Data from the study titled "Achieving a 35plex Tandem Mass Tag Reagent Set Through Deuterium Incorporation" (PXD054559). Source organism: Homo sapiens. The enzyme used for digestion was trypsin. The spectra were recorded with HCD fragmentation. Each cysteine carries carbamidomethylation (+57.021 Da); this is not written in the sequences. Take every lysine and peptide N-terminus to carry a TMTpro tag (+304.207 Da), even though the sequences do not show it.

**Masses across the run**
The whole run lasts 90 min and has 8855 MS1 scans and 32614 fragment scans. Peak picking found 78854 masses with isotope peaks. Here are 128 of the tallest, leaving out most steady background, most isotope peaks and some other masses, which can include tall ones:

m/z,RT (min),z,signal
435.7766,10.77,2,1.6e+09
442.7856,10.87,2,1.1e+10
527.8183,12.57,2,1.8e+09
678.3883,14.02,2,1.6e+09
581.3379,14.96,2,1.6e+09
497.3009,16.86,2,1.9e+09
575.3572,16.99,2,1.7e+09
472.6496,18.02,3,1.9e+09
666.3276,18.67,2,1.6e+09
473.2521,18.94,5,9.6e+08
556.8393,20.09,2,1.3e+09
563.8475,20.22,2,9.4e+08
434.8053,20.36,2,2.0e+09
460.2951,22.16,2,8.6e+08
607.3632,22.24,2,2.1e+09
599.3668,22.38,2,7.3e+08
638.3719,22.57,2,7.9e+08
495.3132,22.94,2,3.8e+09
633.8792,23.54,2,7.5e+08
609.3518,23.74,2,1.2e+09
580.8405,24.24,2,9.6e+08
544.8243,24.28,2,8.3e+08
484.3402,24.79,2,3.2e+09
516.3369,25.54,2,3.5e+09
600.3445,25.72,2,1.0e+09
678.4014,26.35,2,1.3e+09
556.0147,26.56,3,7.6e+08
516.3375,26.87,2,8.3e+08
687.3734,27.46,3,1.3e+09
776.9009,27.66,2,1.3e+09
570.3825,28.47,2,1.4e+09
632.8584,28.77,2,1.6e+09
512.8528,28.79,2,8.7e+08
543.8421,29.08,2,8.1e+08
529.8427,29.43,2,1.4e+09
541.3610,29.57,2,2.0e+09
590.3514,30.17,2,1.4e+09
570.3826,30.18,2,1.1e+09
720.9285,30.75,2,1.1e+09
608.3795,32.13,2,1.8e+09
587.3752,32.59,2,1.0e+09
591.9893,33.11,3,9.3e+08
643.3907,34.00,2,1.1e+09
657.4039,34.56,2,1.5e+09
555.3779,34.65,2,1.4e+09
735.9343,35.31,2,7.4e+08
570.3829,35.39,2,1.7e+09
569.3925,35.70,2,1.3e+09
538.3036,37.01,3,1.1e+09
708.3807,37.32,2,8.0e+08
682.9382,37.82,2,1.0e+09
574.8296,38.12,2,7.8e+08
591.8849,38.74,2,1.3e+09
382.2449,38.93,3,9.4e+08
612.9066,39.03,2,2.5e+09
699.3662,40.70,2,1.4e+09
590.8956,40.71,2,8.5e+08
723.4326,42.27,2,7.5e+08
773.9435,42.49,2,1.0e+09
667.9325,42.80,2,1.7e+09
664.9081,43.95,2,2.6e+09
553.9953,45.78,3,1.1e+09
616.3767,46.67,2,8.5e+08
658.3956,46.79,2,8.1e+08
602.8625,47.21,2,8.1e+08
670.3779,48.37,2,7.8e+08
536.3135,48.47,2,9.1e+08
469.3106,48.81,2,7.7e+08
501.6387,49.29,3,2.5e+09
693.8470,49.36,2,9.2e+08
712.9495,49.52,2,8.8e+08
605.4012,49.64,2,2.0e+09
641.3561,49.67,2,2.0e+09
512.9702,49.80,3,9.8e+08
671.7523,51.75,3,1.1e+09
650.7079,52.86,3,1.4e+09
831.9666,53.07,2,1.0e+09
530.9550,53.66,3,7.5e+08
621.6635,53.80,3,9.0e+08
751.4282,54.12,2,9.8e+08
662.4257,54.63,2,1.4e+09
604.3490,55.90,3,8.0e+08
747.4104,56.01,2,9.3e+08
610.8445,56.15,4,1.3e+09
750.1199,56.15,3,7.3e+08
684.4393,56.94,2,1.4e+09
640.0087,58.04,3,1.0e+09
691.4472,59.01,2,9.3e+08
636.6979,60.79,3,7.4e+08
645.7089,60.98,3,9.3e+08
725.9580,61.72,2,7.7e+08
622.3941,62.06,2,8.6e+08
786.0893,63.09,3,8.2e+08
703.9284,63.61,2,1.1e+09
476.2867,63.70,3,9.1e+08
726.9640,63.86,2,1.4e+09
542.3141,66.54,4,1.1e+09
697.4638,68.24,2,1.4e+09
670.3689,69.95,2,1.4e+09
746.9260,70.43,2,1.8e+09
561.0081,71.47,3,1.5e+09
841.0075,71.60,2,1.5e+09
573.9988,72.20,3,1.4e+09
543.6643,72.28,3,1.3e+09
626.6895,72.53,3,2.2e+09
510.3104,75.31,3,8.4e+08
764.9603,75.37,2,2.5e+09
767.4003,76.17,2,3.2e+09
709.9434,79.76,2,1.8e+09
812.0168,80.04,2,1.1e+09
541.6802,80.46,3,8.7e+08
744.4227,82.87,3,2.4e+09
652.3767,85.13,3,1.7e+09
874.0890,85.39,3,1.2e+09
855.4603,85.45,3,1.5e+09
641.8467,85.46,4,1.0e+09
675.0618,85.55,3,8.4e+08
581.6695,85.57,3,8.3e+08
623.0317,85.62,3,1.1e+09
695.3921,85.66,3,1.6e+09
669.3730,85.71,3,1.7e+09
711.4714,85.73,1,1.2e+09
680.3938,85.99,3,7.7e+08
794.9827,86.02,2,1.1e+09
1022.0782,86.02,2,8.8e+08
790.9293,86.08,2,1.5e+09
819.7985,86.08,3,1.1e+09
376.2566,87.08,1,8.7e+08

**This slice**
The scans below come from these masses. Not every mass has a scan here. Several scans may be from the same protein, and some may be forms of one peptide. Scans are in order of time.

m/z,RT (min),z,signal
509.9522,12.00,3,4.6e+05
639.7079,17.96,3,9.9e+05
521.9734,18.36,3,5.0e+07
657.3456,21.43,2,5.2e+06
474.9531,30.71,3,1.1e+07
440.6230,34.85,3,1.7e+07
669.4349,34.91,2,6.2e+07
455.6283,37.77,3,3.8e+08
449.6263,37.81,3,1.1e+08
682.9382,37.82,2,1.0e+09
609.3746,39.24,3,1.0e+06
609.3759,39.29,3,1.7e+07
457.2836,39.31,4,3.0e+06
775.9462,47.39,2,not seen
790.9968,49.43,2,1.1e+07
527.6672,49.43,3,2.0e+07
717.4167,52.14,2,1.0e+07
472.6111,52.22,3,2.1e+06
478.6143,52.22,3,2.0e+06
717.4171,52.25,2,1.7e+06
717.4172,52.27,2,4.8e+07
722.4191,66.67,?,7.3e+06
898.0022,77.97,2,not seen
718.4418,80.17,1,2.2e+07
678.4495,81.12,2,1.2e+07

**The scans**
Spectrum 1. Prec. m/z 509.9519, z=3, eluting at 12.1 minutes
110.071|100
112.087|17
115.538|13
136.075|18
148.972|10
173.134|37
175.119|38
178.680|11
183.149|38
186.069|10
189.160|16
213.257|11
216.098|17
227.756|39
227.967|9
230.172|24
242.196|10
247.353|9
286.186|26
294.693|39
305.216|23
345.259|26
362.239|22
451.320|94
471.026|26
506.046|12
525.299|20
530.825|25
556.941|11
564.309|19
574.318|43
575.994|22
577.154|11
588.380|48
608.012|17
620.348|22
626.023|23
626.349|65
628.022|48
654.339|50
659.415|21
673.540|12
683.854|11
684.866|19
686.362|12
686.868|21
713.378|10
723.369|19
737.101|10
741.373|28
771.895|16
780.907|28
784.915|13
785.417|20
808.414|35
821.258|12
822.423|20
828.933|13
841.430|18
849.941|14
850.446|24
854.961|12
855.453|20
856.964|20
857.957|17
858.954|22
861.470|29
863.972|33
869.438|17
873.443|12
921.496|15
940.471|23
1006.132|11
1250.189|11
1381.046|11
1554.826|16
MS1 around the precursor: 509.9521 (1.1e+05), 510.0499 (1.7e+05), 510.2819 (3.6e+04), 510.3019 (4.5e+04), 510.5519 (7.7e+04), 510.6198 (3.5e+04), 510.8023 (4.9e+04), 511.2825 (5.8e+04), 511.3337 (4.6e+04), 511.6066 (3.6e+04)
Top hit: GYESQAHK
Est. probability: 0.99
Also possible: n/a
Assigned peaks:
ion	m/z
immonium H	110.071
immonium Y	136.075
y2^2+	294.693
whole tag	305.216
b1	362.239
y1	451.320
b2	525.299
y2	588.380
a3	626.349
b3	654.339
y3	659.415
a4	713.378
b4-H2O	723.369
b4	741.373
b5	869.438
b6	940.471

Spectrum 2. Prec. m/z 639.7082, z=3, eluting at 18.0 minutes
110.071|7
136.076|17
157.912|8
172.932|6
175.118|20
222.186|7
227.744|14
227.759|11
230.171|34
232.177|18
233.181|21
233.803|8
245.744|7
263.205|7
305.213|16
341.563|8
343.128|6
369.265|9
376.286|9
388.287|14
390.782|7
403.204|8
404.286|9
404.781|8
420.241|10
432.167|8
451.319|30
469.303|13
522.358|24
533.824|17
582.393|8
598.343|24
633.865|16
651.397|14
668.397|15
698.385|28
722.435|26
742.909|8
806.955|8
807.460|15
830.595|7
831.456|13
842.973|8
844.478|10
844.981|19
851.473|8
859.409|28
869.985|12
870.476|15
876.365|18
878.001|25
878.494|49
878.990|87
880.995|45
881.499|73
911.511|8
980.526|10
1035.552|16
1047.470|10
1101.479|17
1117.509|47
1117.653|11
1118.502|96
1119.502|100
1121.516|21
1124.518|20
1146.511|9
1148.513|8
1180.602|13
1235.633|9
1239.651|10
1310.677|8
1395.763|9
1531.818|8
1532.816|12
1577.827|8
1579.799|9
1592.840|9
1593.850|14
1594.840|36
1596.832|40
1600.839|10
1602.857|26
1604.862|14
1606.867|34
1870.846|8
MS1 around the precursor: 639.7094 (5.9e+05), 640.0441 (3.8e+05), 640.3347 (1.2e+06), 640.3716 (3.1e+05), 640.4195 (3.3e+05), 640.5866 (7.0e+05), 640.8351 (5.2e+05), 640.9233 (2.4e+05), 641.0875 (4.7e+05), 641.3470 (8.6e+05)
Top hit: KAEEEAEAK
Est. probability: 0.99
Also possible: n/a
Assigned peaks:
ion	m/z
whole tag	305.213
b1^2+	369.265
b2^2+	404.781
y1	451.319
b3^2+	469.303
y2	522.358
b4^2+	533.824
b5^2+	598.343
b6^2+	633.865
y3	651.397
b7^2+	698.385
y4	722.435
y5	851.473
y6	980.526
y8	1180.602
b7	1395.763

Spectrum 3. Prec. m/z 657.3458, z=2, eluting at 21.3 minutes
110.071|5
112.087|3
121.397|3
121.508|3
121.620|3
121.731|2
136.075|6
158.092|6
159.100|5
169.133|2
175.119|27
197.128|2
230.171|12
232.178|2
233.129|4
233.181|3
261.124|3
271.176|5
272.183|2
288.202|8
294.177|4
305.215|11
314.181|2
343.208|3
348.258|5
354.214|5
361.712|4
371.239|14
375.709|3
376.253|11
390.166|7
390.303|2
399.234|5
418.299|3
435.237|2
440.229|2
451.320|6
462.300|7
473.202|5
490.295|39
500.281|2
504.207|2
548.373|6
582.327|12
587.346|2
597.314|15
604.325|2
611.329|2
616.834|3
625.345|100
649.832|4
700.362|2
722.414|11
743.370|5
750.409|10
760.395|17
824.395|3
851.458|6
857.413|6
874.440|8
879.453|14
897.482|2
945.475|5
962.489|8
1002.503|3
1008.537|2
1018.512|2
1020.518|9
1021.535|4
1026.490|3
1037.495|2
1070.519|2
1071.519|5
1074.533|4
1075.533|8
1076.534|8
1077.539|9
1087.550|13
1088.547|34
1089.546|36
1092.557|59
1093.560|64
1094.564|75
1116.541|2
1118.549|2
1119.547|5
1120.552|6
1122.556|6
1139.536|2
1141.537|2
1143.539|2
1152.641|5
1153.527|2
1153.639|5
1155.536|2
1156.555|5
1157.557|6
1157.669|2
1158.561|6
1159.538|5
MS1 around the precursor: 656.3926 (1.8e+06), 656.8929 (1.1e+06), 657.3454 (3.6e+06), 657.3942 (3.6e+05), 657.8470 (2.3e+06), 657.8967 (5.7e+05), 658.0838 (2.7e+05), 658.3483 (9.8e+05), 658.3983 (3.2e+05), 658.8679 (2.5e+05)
Top hit: ANPYEM(ox)IR
Est. probability: 0.99
Also possible: n/a
Assigned peaks:
ion	m/z
immonium R-NH3	112.087
immonium Y	136.075
y1-NH3	158.092
y1	175.119
y2-NH3	271.176
y2	288.202
whole tag	305.215
a1	348.258
y3-CH4SO	371.239
b1	376.253
y3	435.237
a2	462.300
b2	490.295
y4-CH4SO	500.281
b3	587.346
precursor-CH4SO^2+	625.345
a4	722.414
b4	750.409
y6-CH4SO	760.395
y6	824.395
a5	851.458
y7-CH4SO	874.440
b5	879.453
b6-CH4SO	962.489
b6	1026.490

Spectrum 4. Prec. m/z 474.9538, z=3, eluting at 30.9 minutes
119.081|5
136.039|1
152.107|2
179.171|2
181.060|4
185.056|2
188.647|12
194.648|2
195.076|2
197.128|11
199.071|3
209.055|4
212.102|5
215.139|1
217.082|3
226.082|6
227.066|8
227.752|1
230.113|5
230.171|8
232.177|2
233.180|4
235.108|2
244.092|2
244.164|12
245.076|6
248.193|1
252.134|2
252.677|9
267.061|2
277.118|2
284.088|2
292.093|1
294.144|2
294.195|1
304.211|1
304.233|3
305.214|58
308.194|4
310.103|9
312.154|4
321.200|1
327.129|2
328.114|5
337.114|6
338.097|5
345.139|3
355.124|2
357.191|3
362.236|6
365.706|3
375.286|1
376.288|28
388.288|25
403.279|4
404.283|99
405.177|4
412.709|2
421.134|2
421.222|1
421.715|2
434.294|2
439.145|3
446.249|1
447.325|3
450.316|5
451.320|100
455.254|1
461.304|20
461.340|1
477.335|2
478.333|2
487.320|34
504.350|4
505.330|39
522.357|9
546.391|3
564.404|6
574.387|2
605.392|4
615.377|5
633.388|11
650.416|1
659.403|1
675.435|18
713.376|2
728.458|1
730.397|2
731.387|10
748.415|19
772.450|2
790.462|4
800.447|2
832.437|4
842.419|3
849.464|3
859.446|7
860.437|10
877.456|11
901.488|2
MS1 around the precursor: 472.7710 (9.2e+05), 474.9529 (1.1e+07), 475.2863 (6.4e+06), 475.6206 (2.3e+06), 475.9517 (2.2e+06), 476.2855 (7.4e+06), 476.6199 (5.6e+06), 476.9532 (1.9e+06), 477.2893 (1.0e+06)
Top hit: no reliable match

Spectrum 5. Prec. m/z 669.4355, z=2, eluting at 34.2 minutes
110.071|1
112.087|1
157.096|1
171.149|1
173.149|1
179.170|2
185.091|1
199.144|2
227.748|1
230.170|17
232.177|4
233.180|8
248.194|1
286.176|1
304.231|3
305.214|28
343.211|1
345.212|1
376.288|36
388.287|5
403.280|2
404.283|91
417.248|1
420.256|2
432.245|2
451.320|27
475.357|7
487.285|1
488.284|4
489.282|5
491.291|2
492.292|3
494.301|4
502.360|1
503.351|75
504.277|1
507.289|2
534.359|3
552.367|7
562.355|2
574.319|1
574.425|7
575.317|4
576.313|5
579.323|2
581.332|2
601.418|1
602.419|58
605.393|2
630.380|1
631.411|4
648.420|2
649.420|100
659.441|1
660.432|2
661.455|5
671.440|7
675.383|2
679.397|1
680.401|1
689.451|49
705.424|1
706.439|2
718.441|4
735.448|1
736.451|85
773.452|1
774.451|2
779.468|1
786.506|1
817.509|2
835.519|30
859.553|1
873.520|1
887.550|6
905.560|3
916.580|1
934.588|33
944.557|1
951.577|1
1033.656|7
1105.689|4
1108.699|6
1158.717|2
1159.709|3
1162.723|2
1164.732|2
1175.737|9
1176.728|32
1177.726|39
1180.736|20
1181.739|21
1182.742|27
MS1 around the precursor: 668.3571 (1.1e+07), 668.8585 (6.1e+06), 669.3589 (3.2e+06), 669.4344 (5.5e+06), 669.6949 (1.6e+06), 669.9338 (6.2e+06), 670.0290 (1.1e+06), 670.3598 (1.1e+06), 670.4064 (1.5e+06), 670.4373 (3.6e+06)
Top hit: VVVSPTK
Est. probability: 0.99
Also possible: n/a
Assigned peaks:
ion	m/z
internal SP-CO	157.096
internal VV-CO	171.149
internal SP	185.091
internal VV	199.144
internal VVS	286.176
whole tag	305.214
a1	376.288
b1	404.283
y1	451.320
a2	475.357
b2	503.351
y2-H2O	534.359
y2	552.367
a3	574.425
b3	602.419
y3-H2O	631.411
y3	649.420
precursor-H2O^2+	660.432
a4	661.455
b4-H2O	671.440
b4	689.451
y4-H2O	718.441
y4	736.451
b5	786.506
y5-H2O	817.509
y5	835.519
a6	859.553
b6	887.550
y6-H2O	916.580
y6	934.588

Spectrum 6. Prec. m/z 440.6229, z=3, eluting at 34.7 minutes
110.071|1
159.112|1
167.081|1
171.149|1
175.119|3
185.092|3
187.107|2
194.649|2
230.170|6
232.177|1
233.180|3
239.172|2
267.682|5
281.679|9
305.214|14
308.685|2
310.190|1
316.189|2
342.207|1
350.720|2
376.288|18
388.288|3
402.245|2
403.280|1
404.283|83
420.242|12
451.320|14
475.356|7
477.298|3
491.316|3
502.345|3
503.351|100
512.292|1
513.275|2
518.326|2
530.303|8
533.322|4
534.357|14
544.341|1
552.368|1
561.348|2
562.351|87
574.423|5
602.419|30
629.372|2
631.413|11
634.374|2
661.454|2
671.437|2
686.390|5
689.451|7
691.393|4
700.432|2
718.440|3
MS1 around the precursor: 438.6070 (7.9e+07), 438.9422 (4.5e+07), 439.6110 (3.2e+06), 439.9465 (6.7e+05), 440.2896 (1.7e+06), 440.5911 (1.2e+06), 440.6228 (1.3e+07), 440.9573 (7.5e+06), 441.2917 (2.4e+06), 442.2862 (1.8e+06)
Relative to scan 5, the neutral mass is about 18.01 Da lighter. Recurring here: scan 5's b1, b2, b3, b4 and y1. Shifted by that mass: scan 5's y2 to 534.357, y3 to 631.413, y4 to 718.440.
Top hit: VVVSPT(-h2o)K
Est. probability: 0.90
Also possible: n/a
Assigned peaks:
ion	m/z
internal VS-CO	159.112
internal SP-H2O	167.081
internal SP	185.092
internal VS	187.107
y2^2+	267.682
whole tag	305.214
y4-H2O^2+	350.720
a1	376.288
b1	404.283
y1	451.320
a2	475.356
b2	503.351
y2	534.357
a3	574.423
b3	602.419
y3	631.413
a4	661.454
b4-H2O	671.437
b4	689.451
y4-H2O	700.432
y4	718.440

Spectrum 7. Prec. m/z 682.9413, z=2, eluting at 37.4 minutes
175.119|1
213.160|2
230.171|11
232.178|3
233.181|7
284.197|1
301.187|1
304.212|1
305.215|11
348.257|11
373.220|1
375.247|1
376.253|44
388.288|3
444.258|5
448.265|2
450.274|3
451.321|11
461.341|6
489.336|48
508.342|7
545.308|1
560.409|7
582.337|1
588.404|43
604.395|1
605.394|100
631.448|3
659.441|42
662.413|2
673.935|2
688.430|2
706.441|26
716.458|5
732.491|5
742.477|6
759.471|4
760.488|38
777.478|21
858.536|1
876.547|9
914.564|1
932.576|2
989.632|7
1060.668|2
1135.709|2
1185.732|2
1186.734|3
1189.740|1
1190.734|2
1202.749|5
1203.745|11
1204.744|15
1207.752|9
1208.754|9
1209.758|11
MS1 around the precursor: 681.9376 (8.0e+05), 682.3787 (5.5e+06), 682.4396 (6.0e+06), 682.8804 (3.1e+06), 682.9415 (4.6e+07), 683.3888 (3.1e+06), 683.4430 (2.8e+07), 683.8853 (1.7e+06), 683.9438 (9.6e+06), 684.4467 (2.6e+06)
Top hit: ALVATPGK
Est. probability: 0.99
Also possible: n/a
Assigned peaks:
ion	m/z
internal LV	213.160
internal LVA	284.197
whole tag	305.215
a1	348.257
b1	376.253
y1	451.321
a2	461.341
b2	489.336
y2	508.342
a3	560.409
b3	588.404
y3	605.394
a4	631.448
b4	659.441
precursor-H2O^2+	673.935
y4-H2O	688.430
y4	706.441
a5	732.491
b5-H2O	742.477
y5-H2O	759.471
b5	760.488
y5	777.478
y6-H2O	858.536
y6	876.547
b7	914.564
y7	989.632

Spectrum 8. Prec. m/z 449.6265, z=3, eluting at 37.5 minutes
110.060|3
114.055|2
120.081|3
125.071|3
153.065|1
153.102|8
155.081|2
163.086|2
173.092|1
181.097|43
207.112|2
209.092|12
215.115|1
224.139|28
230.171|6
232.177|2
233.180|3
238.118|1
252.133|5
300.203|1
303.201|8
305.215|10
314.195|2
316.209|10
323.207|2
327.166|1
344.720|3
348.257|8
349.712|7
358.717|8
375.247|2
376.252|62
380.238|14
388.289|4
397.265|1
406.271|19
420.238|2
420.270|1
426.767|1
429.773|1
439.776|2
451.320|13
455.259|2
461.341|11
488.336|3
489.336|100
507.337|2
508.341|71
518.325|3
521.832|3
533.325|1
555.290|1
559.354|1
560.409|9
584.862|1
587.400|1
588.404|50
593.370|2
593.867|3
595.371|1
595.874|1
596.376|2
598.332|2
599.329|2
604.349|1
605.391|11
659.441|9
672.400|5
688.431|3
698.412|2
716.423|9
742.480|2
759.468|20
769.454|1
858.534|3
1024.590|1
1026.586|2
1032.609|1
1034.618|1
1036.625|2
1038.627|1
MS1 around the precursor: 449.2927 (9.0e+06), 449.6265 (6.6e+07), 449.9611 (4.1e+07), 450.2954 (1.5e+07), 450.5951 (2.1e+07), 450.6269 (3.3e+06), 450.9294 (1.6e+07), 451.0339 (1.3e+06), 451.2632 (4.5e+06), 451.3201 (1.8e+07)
Relative to scan 7, the neutral mass is about 18.01 Da lighter. Shared peaks include that scan's b1, b2, b3, b4, y1, y2 and y3. Shifted by that mass: scan 7's b5 to 742.480, y4 to 688.431, y5 to 759.468, y6 to 858.534.
Top hit: ALVAT(-h2o)PGK
Est. probability: 0.90
Also possible: n/a
Assigned peaks:
ion	m/z
internal T(-h2o)P-CO	153.102
internal AT(-h2o)	155.081
internal T(-h2o)P-H2O	163.086
internal T(-h2o)P	181.097
internal T(-h2o)PG	238.118
internal AT(-h2o)P	252.133
y3^2+	303.201
whole tag	305.215
y4^2+	344.720
a1	348.257
b1	376.252
y5^2+	380.238
y6^2+	429.773
y1	451.320
a2	461.341
b2	489.336
y2	508.341
a3	560.409
b3	588.404
y3	605.391
b4	659.441
y4	688.431
b5	742.480
y5	759.468
y6	858.534

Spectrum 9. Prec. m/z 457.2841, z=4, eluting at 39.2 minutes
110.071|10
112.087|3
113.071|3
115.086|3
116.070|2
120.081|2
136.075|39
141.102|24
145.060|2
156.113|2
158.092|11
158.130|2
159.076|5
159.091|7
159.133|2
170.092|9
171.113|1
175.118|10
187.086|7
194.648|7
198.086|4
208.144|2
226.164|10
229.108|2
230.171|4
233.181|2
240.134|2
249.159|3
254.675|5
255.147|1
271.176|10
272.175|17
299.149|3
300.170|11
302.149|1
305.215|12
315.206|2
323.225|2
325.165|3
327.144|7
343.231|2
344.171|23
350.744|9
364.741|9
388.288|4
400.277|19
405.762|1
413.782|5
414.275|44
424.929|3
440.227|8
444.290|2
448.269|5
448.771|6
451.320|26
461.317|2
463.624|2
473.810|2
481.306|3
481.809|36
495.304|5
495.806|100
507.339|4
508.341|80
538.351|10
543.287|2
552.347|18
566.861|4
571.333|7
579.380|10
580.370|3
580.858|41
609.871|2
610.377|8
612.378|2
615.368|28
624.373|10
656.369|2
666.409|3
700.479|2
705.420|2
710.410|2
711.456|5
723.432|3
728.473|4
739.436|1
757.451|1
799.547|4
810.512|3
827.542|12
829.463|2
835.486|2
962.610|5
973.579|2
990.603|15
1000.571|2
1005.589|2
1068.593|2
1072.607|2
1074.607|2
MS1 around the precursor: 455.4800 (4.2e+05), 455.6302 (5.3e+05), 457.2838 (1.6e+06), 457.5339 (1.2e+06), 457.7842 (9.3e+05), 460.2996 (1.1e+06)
Top hit: RPAVVYIGSAGK
Est. probability: 0.99
Also possible: n/a
Assigned peaks:
ion	m/z
immonium R-NH3	112.087
immonium Y	136.075
internal GS	145.060
internal SA	159.076
internal AV	171.113
y1^2+	226.164
y2^2+	254.675
b2-NH3^2+	271.176
whole tag	305.215
b3^2+	315.206
b4^2+	364.741
b5-NH3^2+	405.762
b5^2+	414.275
y1	451.320
b1	461.317
b6^2+	495.806
y2	508.341
b7^2+	552.347
y3	579.380
b8^2+	580.858
b3-NH3	612.378
b9-H2O^2+	615.368
b9^2+	624.373
y4	666.409
a4	700.479
y5-H2O	705.420
y5	723.432
b4	728.473
a5	799.547
b5-NH3	810.512
b5	827.542
a6	962.610
b6-NH3	973.579
b6	990.603

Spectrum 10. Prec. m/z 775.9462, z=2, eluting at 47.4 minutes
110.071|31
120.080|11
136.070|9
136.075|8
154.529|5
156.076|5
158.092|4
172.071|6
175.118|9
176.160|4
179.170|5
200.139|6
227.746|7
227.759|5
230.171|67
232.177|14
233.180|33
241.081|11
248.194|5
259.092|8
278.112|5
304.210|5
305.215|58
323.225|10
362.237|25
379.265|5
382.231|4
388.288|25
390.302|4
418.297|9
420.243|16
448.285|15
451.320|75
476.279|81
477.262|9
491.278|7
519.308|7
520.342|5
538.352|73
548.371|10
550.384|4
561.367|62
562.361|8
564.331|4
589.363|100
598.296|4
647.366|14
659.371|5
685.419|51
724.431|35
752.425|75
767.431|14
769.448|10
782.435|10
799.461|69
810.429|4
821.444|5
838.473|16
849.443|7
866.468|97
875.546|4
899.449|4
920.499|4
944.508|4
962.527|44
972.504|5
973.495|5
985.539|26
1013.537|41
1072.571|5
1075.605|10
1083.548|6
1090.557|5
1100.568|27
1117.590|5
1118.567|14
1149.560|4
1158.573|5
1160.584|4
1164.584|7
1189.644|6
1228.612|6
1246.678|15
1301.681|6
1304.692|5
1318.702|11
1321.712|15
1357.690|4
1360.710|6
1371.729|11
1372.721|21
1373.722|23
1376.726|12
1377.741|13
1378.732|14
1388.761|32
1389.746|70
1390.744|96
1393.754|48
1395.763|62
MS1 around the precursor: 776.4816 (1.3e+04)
Top hit: GNLYNFSK
Est. probability: 0.99
Also possible: n/a
Assigned peaks:
ion	m/z
immonium F	120.080
immonium Y	136.075
internal YN	278.112
whole tag	305.215
b1	362.237
a2	448.285
y1	451.320
b2	476.279
y2-H2O	520.342
y2	538.352
a3	561.367
b3	589.363
y3	685.419
a4	724.431
b4	752.425
precursor-NH3^2+	767.431
y4-NH3	782.435
y4	799.461
a5	838.473
b5-NH3	849.443
b5	866.468
y5-H2O	944.508
y5	962.527
a6	985.539
b6	1013.537
a7	1072.571
y6	1075.605
b7-NH3	1083.548
b7	1100.568
y7	1189.644

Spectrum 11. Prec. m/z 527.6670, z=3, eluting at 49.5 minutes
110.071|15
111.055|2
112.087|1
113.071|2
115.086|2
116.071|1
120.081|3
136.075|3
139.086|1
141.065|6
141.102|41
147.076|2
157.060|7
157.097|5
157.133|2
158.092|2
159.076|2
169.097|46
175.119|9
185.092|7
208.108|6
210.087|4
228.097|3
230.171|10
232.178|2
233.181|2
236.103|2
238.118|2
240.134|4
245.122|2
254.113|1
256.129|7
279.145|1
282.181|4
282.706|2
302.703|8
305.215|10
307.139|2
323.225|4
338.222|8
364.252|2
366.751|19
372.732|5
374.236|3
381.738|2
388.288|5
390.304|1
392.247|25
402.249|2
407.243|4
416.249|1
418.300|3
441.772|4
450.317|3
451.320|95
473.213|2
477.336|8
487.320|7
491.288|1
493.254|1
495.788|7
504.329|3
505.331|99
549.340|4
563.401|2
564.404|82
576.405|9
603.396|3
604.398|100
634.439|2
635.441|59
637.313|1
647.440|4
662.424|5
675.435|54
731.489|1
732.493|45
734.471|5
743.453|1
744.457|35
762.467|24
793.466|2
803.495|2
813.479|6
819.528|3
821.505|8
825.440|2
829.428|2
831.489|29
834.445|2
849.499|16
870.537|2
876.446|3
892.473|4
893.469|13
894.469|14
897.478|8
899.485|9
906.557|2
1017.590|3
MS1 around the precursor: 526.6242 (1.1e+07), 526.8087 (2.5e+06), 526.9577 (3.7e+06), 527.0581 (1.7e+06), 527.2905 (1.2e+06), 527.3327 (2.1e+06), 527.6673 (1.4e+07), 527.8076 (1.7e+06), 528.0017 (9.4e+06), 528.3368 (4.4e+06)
Top hit: SLVASSPALK
Est. probability: 0.99
Also possible: n/a
Assigned peaks:
ion	m/z
internal AS-H2O	141.065
internal PA-CO	141.102
internal SP-CO	157.097
internal AS	159.076
internal PA	169.097
internal SP	185.092
internal SPA-H2O	238.118
internal SPA	256.129
internal PAL	282.181
y2^2+	282.706
whole tag	305.215
a1	364.252
y4^2+	366.751
b1	392.247
y1	451.320
a2	477.336
b2-H2O	487.320
b2	505.331
y2	564.404
a3	576.405
b3	604.398
y3	635.441
a4	647.440
b4	675.435
y4	732.493
a5	734.471
b5-H2O	744.457
b5	762.467
y5	819.528
a6	821.505
b6-H2O	831.489
b6	849.499
y6	906.557
b8	1017.590

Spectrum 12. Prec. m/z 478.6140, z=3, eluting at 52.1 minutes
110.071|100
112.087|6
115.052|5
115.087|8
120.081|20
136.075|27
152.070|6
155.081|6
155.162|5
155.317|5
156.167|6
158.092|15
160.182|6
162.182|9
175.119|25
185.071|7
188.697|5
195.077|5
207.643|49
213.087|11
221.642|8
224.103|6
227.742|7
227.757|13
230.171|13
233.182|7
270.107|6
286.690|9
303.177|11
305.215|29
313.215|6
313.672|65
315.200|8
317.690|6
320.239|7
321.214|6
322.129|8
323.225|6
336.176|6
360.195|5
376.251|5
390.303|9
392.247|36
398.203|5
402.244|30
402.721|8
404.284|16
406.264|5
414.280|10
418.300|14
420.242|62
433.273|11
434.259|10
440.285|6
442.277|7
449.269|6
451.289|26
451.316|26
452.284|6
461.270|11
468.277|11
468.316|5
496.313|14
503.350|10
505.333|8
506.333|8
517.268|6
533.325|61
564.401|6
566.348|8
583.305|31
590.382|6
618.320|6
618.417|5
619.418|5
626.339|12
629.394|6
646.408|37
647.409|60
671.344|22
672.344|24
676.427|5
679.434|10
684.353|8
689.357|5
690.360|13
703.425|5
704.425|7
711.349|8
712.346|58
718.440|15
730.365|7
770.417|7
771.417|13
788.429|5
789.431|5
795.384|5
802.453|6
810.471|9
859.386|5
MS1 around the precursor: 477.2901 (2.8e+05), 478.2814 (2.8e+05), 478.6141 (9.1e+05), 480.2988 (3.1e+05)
Top hit: DILVATDVAGR
Est. probability: 0.99
Also possible: n/a
Assigned peaks:
ion	m/z
immonium R-NH3	112.087
y1-NH3	158.092
y1	175.119
y3	303.177
whole tag	305.215
y7-H2O^2+	336.176
a1	392.247
y4	402.244
b1	420.242
a2	505.333
y5	517.268
b2	533.325
y6	618.320
a3	618.417
b3	646.408
y7-H2O	671.344
y7	689.357
y8-H2O	770.417
y8	788.429

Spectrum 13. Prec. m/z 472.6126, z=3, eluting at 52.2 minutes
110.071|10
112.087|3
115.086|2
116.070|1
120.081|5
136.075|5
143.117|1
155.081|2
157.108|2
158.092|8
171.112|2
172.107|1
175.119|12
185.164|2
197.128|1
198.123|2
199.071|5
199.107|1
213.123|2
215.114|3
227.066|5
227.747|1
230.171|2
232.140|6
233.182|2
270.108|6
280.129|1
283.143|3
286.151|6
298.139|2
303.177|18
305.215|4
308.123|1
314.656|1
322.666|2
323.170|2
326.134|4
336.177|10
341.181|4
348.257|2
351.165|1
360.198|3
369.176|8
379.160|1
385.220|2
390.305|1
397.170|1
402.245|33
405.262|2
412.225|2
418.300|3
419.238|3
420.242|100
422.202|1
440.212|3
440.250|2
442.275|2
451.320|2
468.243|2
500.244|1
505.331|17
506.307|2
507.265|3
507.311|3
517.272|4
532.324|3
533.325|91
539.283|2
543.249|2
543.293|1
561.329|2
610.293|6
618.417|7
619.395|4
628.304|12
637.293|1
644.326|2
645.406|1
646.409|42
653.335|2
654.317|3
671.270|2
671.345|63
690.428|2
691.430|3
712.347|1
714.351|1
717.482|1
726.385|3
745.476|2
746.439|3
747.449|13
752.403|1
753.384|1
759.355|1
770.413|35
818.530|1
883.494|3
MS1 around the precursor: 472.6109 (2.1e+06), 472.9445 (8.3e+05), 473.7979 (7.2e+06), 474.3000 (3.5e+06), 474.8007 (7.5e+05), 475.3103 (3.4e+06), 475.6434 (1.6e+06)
Against scan 12, the neutral mass is about 18.00 Da lighter. Recurring here: scan 12's b1, b2, b3, y1, y3, y4 and y5. Moved by the same mass: that scan's y7 to 671.345, y8 to 770.413.
Top hit: DILVAT(-h2o)DVAGR
Est. probability: 0.85
Also possible: none of these [0.15]
Assigned peaks:
ion	m/z
immonium R-NH3	112.087
internal VA-CO	143.117
internal AT(-h2o)	155.081
y1-H2O	157.108
y1-NH3	158.092
internal VA	171.112
y1	175.119
internal T(-h2o)D	199.071
y2-NH3	215.114
y2	232.140
internal AT(-h2o)D	270.108
internal T(-h2o)DV-H2O	280.129
y3-NH3	286.151
internal T(-h2o)DV	298.139
y3	303.177
whole tag	305.215
y7^2+	336.177
internal VAT(-h2o)D	369.176
y4-NH3	385.220
y4	402.245
b1	420.242
y5-NH3	500.244
a2	505.331
y5	517.272
b2	533.325
a3	618.417
b3	646.409
y7-H2O	653.335
y7-NH3	654.317
y7	671.345
a4	717.482
b4	745.476
y8-H2O	752.403
y8-NH3	753.384
y8	770.413
y9	883.494

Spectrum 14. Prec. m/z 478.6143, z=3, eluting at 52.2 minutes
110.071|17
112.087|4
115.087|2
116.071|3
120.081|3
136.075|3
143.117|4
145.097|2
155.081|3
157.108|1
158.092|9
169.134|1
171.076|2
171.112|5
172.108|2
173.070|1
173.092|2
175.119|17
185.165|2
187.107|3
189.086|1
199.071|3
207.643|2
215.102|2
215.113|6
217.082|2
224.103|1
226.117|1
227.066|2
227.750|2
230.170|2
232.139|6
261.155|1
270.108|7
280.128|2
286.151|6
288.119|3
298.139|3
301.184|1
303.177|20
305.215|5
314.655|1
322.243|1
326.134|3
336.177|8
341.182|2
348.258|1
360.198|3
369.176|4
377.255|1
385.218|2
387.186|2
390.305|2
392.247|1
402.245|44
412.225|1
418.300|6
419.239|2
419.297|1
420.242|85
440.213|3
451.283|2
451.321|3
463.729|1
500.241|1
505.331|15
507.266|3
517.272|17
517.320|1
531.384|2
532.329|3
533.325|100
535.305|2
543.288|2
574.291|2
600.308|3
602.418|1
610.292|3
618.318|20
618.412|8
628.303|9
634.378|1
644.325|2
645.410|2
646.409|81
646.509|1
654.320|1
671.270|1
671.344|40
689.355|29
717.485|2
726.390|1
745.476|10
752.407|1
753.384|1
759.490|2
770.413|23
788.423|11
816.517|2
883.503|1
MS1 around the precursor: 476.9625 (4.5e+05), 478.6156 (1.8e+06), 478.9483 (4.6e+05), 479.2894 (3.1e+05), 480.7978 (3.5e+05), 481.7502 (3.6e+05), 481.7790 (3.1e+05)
Same precursor as scan 12 and at about the same time. Recurring here: that scan's b3, y1, y3, y4, y5, y6, y7 and y8.
Top hit: DILVATDVAGR
Est. probability: 0.99
Also possible: n/a
Assigned peaks:
ion	m/z
immonium R-NH3	112.087
internal VA-CO	143.117
internal AT-CO	145.097
internal AT-H2O	155.081
y1-H2O	157.108
y1-NH3	158.092
internal VA	171.112
internal AT	173.092
y1	175.119
internal DV-CO	187.107
internal TD-CO	189.086
internal TD-H2O	199.071
internal DV	215.102
y2-NH3	215.113
internal TD	217.082
y2	232.139
internal ATD-H2O	270.108
y3-NH3	286.151
internal ATD	288.119
y3	303.177
whole tag	305.215
y7-H2O^2+	336.177
y4-NH3	385.218
internal VATD	387.186
a1	392.247
y4	402.245
b1	420.242
y5-NH3	500.241
a2	505.331
y5	517.272
b2	533.325
y6-H2O	600.308
y6	618.318
a3	618.412
b3	646.409
y7-H2O	671.344
y7	689.355
a4	717.485
b4	745.476
y8-H2O	770.413
y8	788.423
b5	816.517
y9-H2O	883.503

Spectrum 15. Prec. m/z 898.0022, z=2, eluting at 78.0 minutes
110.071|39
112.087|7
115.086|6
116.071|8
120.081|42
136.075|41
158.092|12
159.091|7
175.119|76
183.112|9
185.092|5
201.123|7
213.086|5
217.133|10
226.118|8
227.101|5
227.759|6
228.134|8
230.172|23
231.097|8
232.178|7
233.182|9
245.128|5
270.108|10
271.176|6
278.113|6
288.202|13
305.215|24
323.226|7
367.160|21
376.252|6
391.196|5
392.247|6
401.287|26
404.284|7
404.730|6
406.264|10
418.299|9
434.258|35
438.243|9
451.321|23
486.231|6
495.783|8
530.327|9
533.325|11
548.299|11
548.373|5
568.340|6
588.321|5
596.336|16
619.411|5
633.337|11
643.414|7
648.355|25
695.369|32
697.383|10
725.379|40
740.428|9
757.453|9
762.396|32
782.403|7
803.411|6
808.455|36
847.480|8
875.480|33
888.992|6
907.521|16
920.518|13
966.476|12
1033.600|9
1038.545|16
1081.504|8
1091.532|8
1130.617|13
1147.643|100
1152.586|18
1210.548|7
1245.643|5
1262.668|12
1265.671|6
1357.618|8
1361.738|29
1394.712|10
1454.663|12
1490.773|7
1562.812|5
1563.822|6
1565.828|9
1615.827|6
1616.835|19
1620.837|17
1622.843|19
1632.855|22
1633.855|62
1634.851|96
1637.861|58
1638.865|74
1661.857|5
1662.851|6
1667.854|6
Top hit: EVDNLYNIEILR
Est. probability: 0.99
Also possible: n/a
Assigned peaks:
ion	m/z
immonium R-NH3	112.087
immonium Y	136.075
y1-NH3	158.092
y1	175.119
y2-NH3	271.176
y2	288.202
whole tag	305.215
internal NLY	391.196
y3	401.287
a1	406.264
b1	434.258
y4	530.327
b2	533.325
y5	643.414
b3	648.355
y6-NH3	740.428
y6	757.453
b4	762.396
a5	847.480
b5	875.480
precursor-H2O^2+	888.992
y7	920.518
y8	1033.600
b6	1038.545
y9-NH3	1130.617
y9	1147.643
b7	1152.586
y10-NH3	1245.643
y10	1262.668
b8	1265.671
y11	1361.738
b9	1394.712
b10-NH3	1490.773

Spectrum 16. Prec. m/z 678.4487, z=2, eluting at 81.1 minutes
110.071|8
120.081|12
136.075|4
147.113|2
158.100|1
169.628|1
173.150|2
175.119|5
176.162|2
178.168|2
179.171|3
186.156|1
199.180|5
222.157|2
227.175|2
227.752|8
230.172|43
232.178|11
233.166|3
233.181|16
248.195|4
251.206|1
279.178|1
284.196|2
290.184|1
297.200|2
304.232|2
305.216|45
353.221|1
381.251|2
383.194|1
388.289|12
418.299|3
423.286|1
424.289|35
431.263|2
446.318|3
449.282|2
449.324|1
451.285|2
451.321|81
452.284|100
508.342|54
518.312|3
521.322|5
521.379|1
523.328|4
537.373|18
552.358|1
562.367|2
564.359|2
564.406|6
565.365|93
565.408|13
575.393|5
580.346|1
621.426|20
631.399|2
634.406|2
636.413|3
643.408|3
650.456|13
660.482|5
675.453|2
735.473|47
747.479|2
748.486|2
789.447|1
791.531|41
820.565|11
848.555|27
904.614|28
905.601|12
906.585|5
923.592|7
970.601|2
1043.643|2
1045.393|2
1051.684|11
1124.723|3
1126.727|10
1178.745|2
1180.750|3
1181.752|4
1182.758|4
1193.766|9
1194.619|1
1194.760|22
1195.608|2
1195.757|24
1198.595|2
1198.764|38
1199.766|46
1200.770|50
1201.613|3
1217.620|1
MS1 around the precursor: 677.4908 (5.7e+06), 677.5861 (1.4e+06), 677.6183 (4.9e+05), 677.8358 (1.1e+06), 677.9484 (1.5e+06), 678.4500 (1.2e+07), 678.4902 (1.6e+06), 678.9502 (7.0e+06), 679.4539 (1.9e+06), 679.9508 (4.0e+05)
Top hit: no peptide assigned

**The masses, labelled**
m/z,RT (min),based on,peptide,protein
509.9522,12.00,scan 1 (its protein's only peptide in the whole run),GYESQAHK,ALG6 (rests on one peptide)
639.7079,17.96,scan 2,KAEEEAEAK,DDX23
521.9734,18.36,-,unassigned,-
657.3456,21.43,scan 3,ANPYEM(ox)IR,CMTR1
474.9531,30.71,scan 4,unassigned,-
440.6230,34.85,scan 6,VVVSPT(-h2o)K,NCL
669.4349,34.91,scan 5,VVVSPTK,NCL
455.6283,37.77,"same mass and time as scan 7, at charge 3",ALVATPGK,NCL
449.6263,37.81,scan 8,ALVAT(-h2o)PGK,NCL
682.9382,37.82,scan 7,ALVATPGK,NCL
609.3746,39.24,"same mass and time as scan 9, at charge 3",RPAVVYIGSAGK,DDX23
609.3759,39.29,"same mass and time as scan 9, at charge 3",RPAVVYIGSAGK,DDX23
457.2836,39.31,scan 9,RPAVVYIGSAGK,DDX23
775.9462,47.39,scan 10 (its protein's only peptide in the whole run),GNLYNFSK,INO80 (rests on one peptide)
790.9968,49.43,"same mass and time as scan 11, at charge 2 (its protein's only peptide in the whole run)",SLVASSPALK,HEATR5A (rests on one peptide)
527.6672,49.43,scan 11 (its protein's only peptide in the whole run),SLVASSPALK,HEATR5A (rests on one peptide)
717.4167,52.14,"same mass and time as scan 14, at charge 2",DILVATDVAGR,DDX23
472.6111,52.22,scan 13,DILVAT(-h2o)DVAGR,DDX23
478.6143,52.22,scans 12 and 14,DILVATDVAGR,DDX23
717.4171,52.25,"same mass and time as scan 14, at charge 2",DILVATDVAGR,DDX23
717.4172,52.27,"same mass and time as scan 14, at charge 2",DILVATDVAGR,DDX23
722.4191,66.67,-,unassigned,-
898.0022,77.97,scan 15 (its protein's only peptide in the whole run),EVDNLYNIEILR,CDCA8 (rests on one peptide)
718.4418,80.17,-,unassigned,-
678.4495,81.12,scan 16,unassigned,-

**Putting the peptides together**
- Scans 2, 9, 12, 13 and 14: 3 peptides of Probable ATP-dependent RNA helicase DDX23 (DDX23, Q9BUQ8). These scans cover residues 152-160, 623-634 and 716-726 of its 820 residues.
- Scans 5, 6, 7 and 8: 2 peptides of Nucleolin (NCL, P19338). These scans cover residues 64-70 and 117-124 of its 710 residues.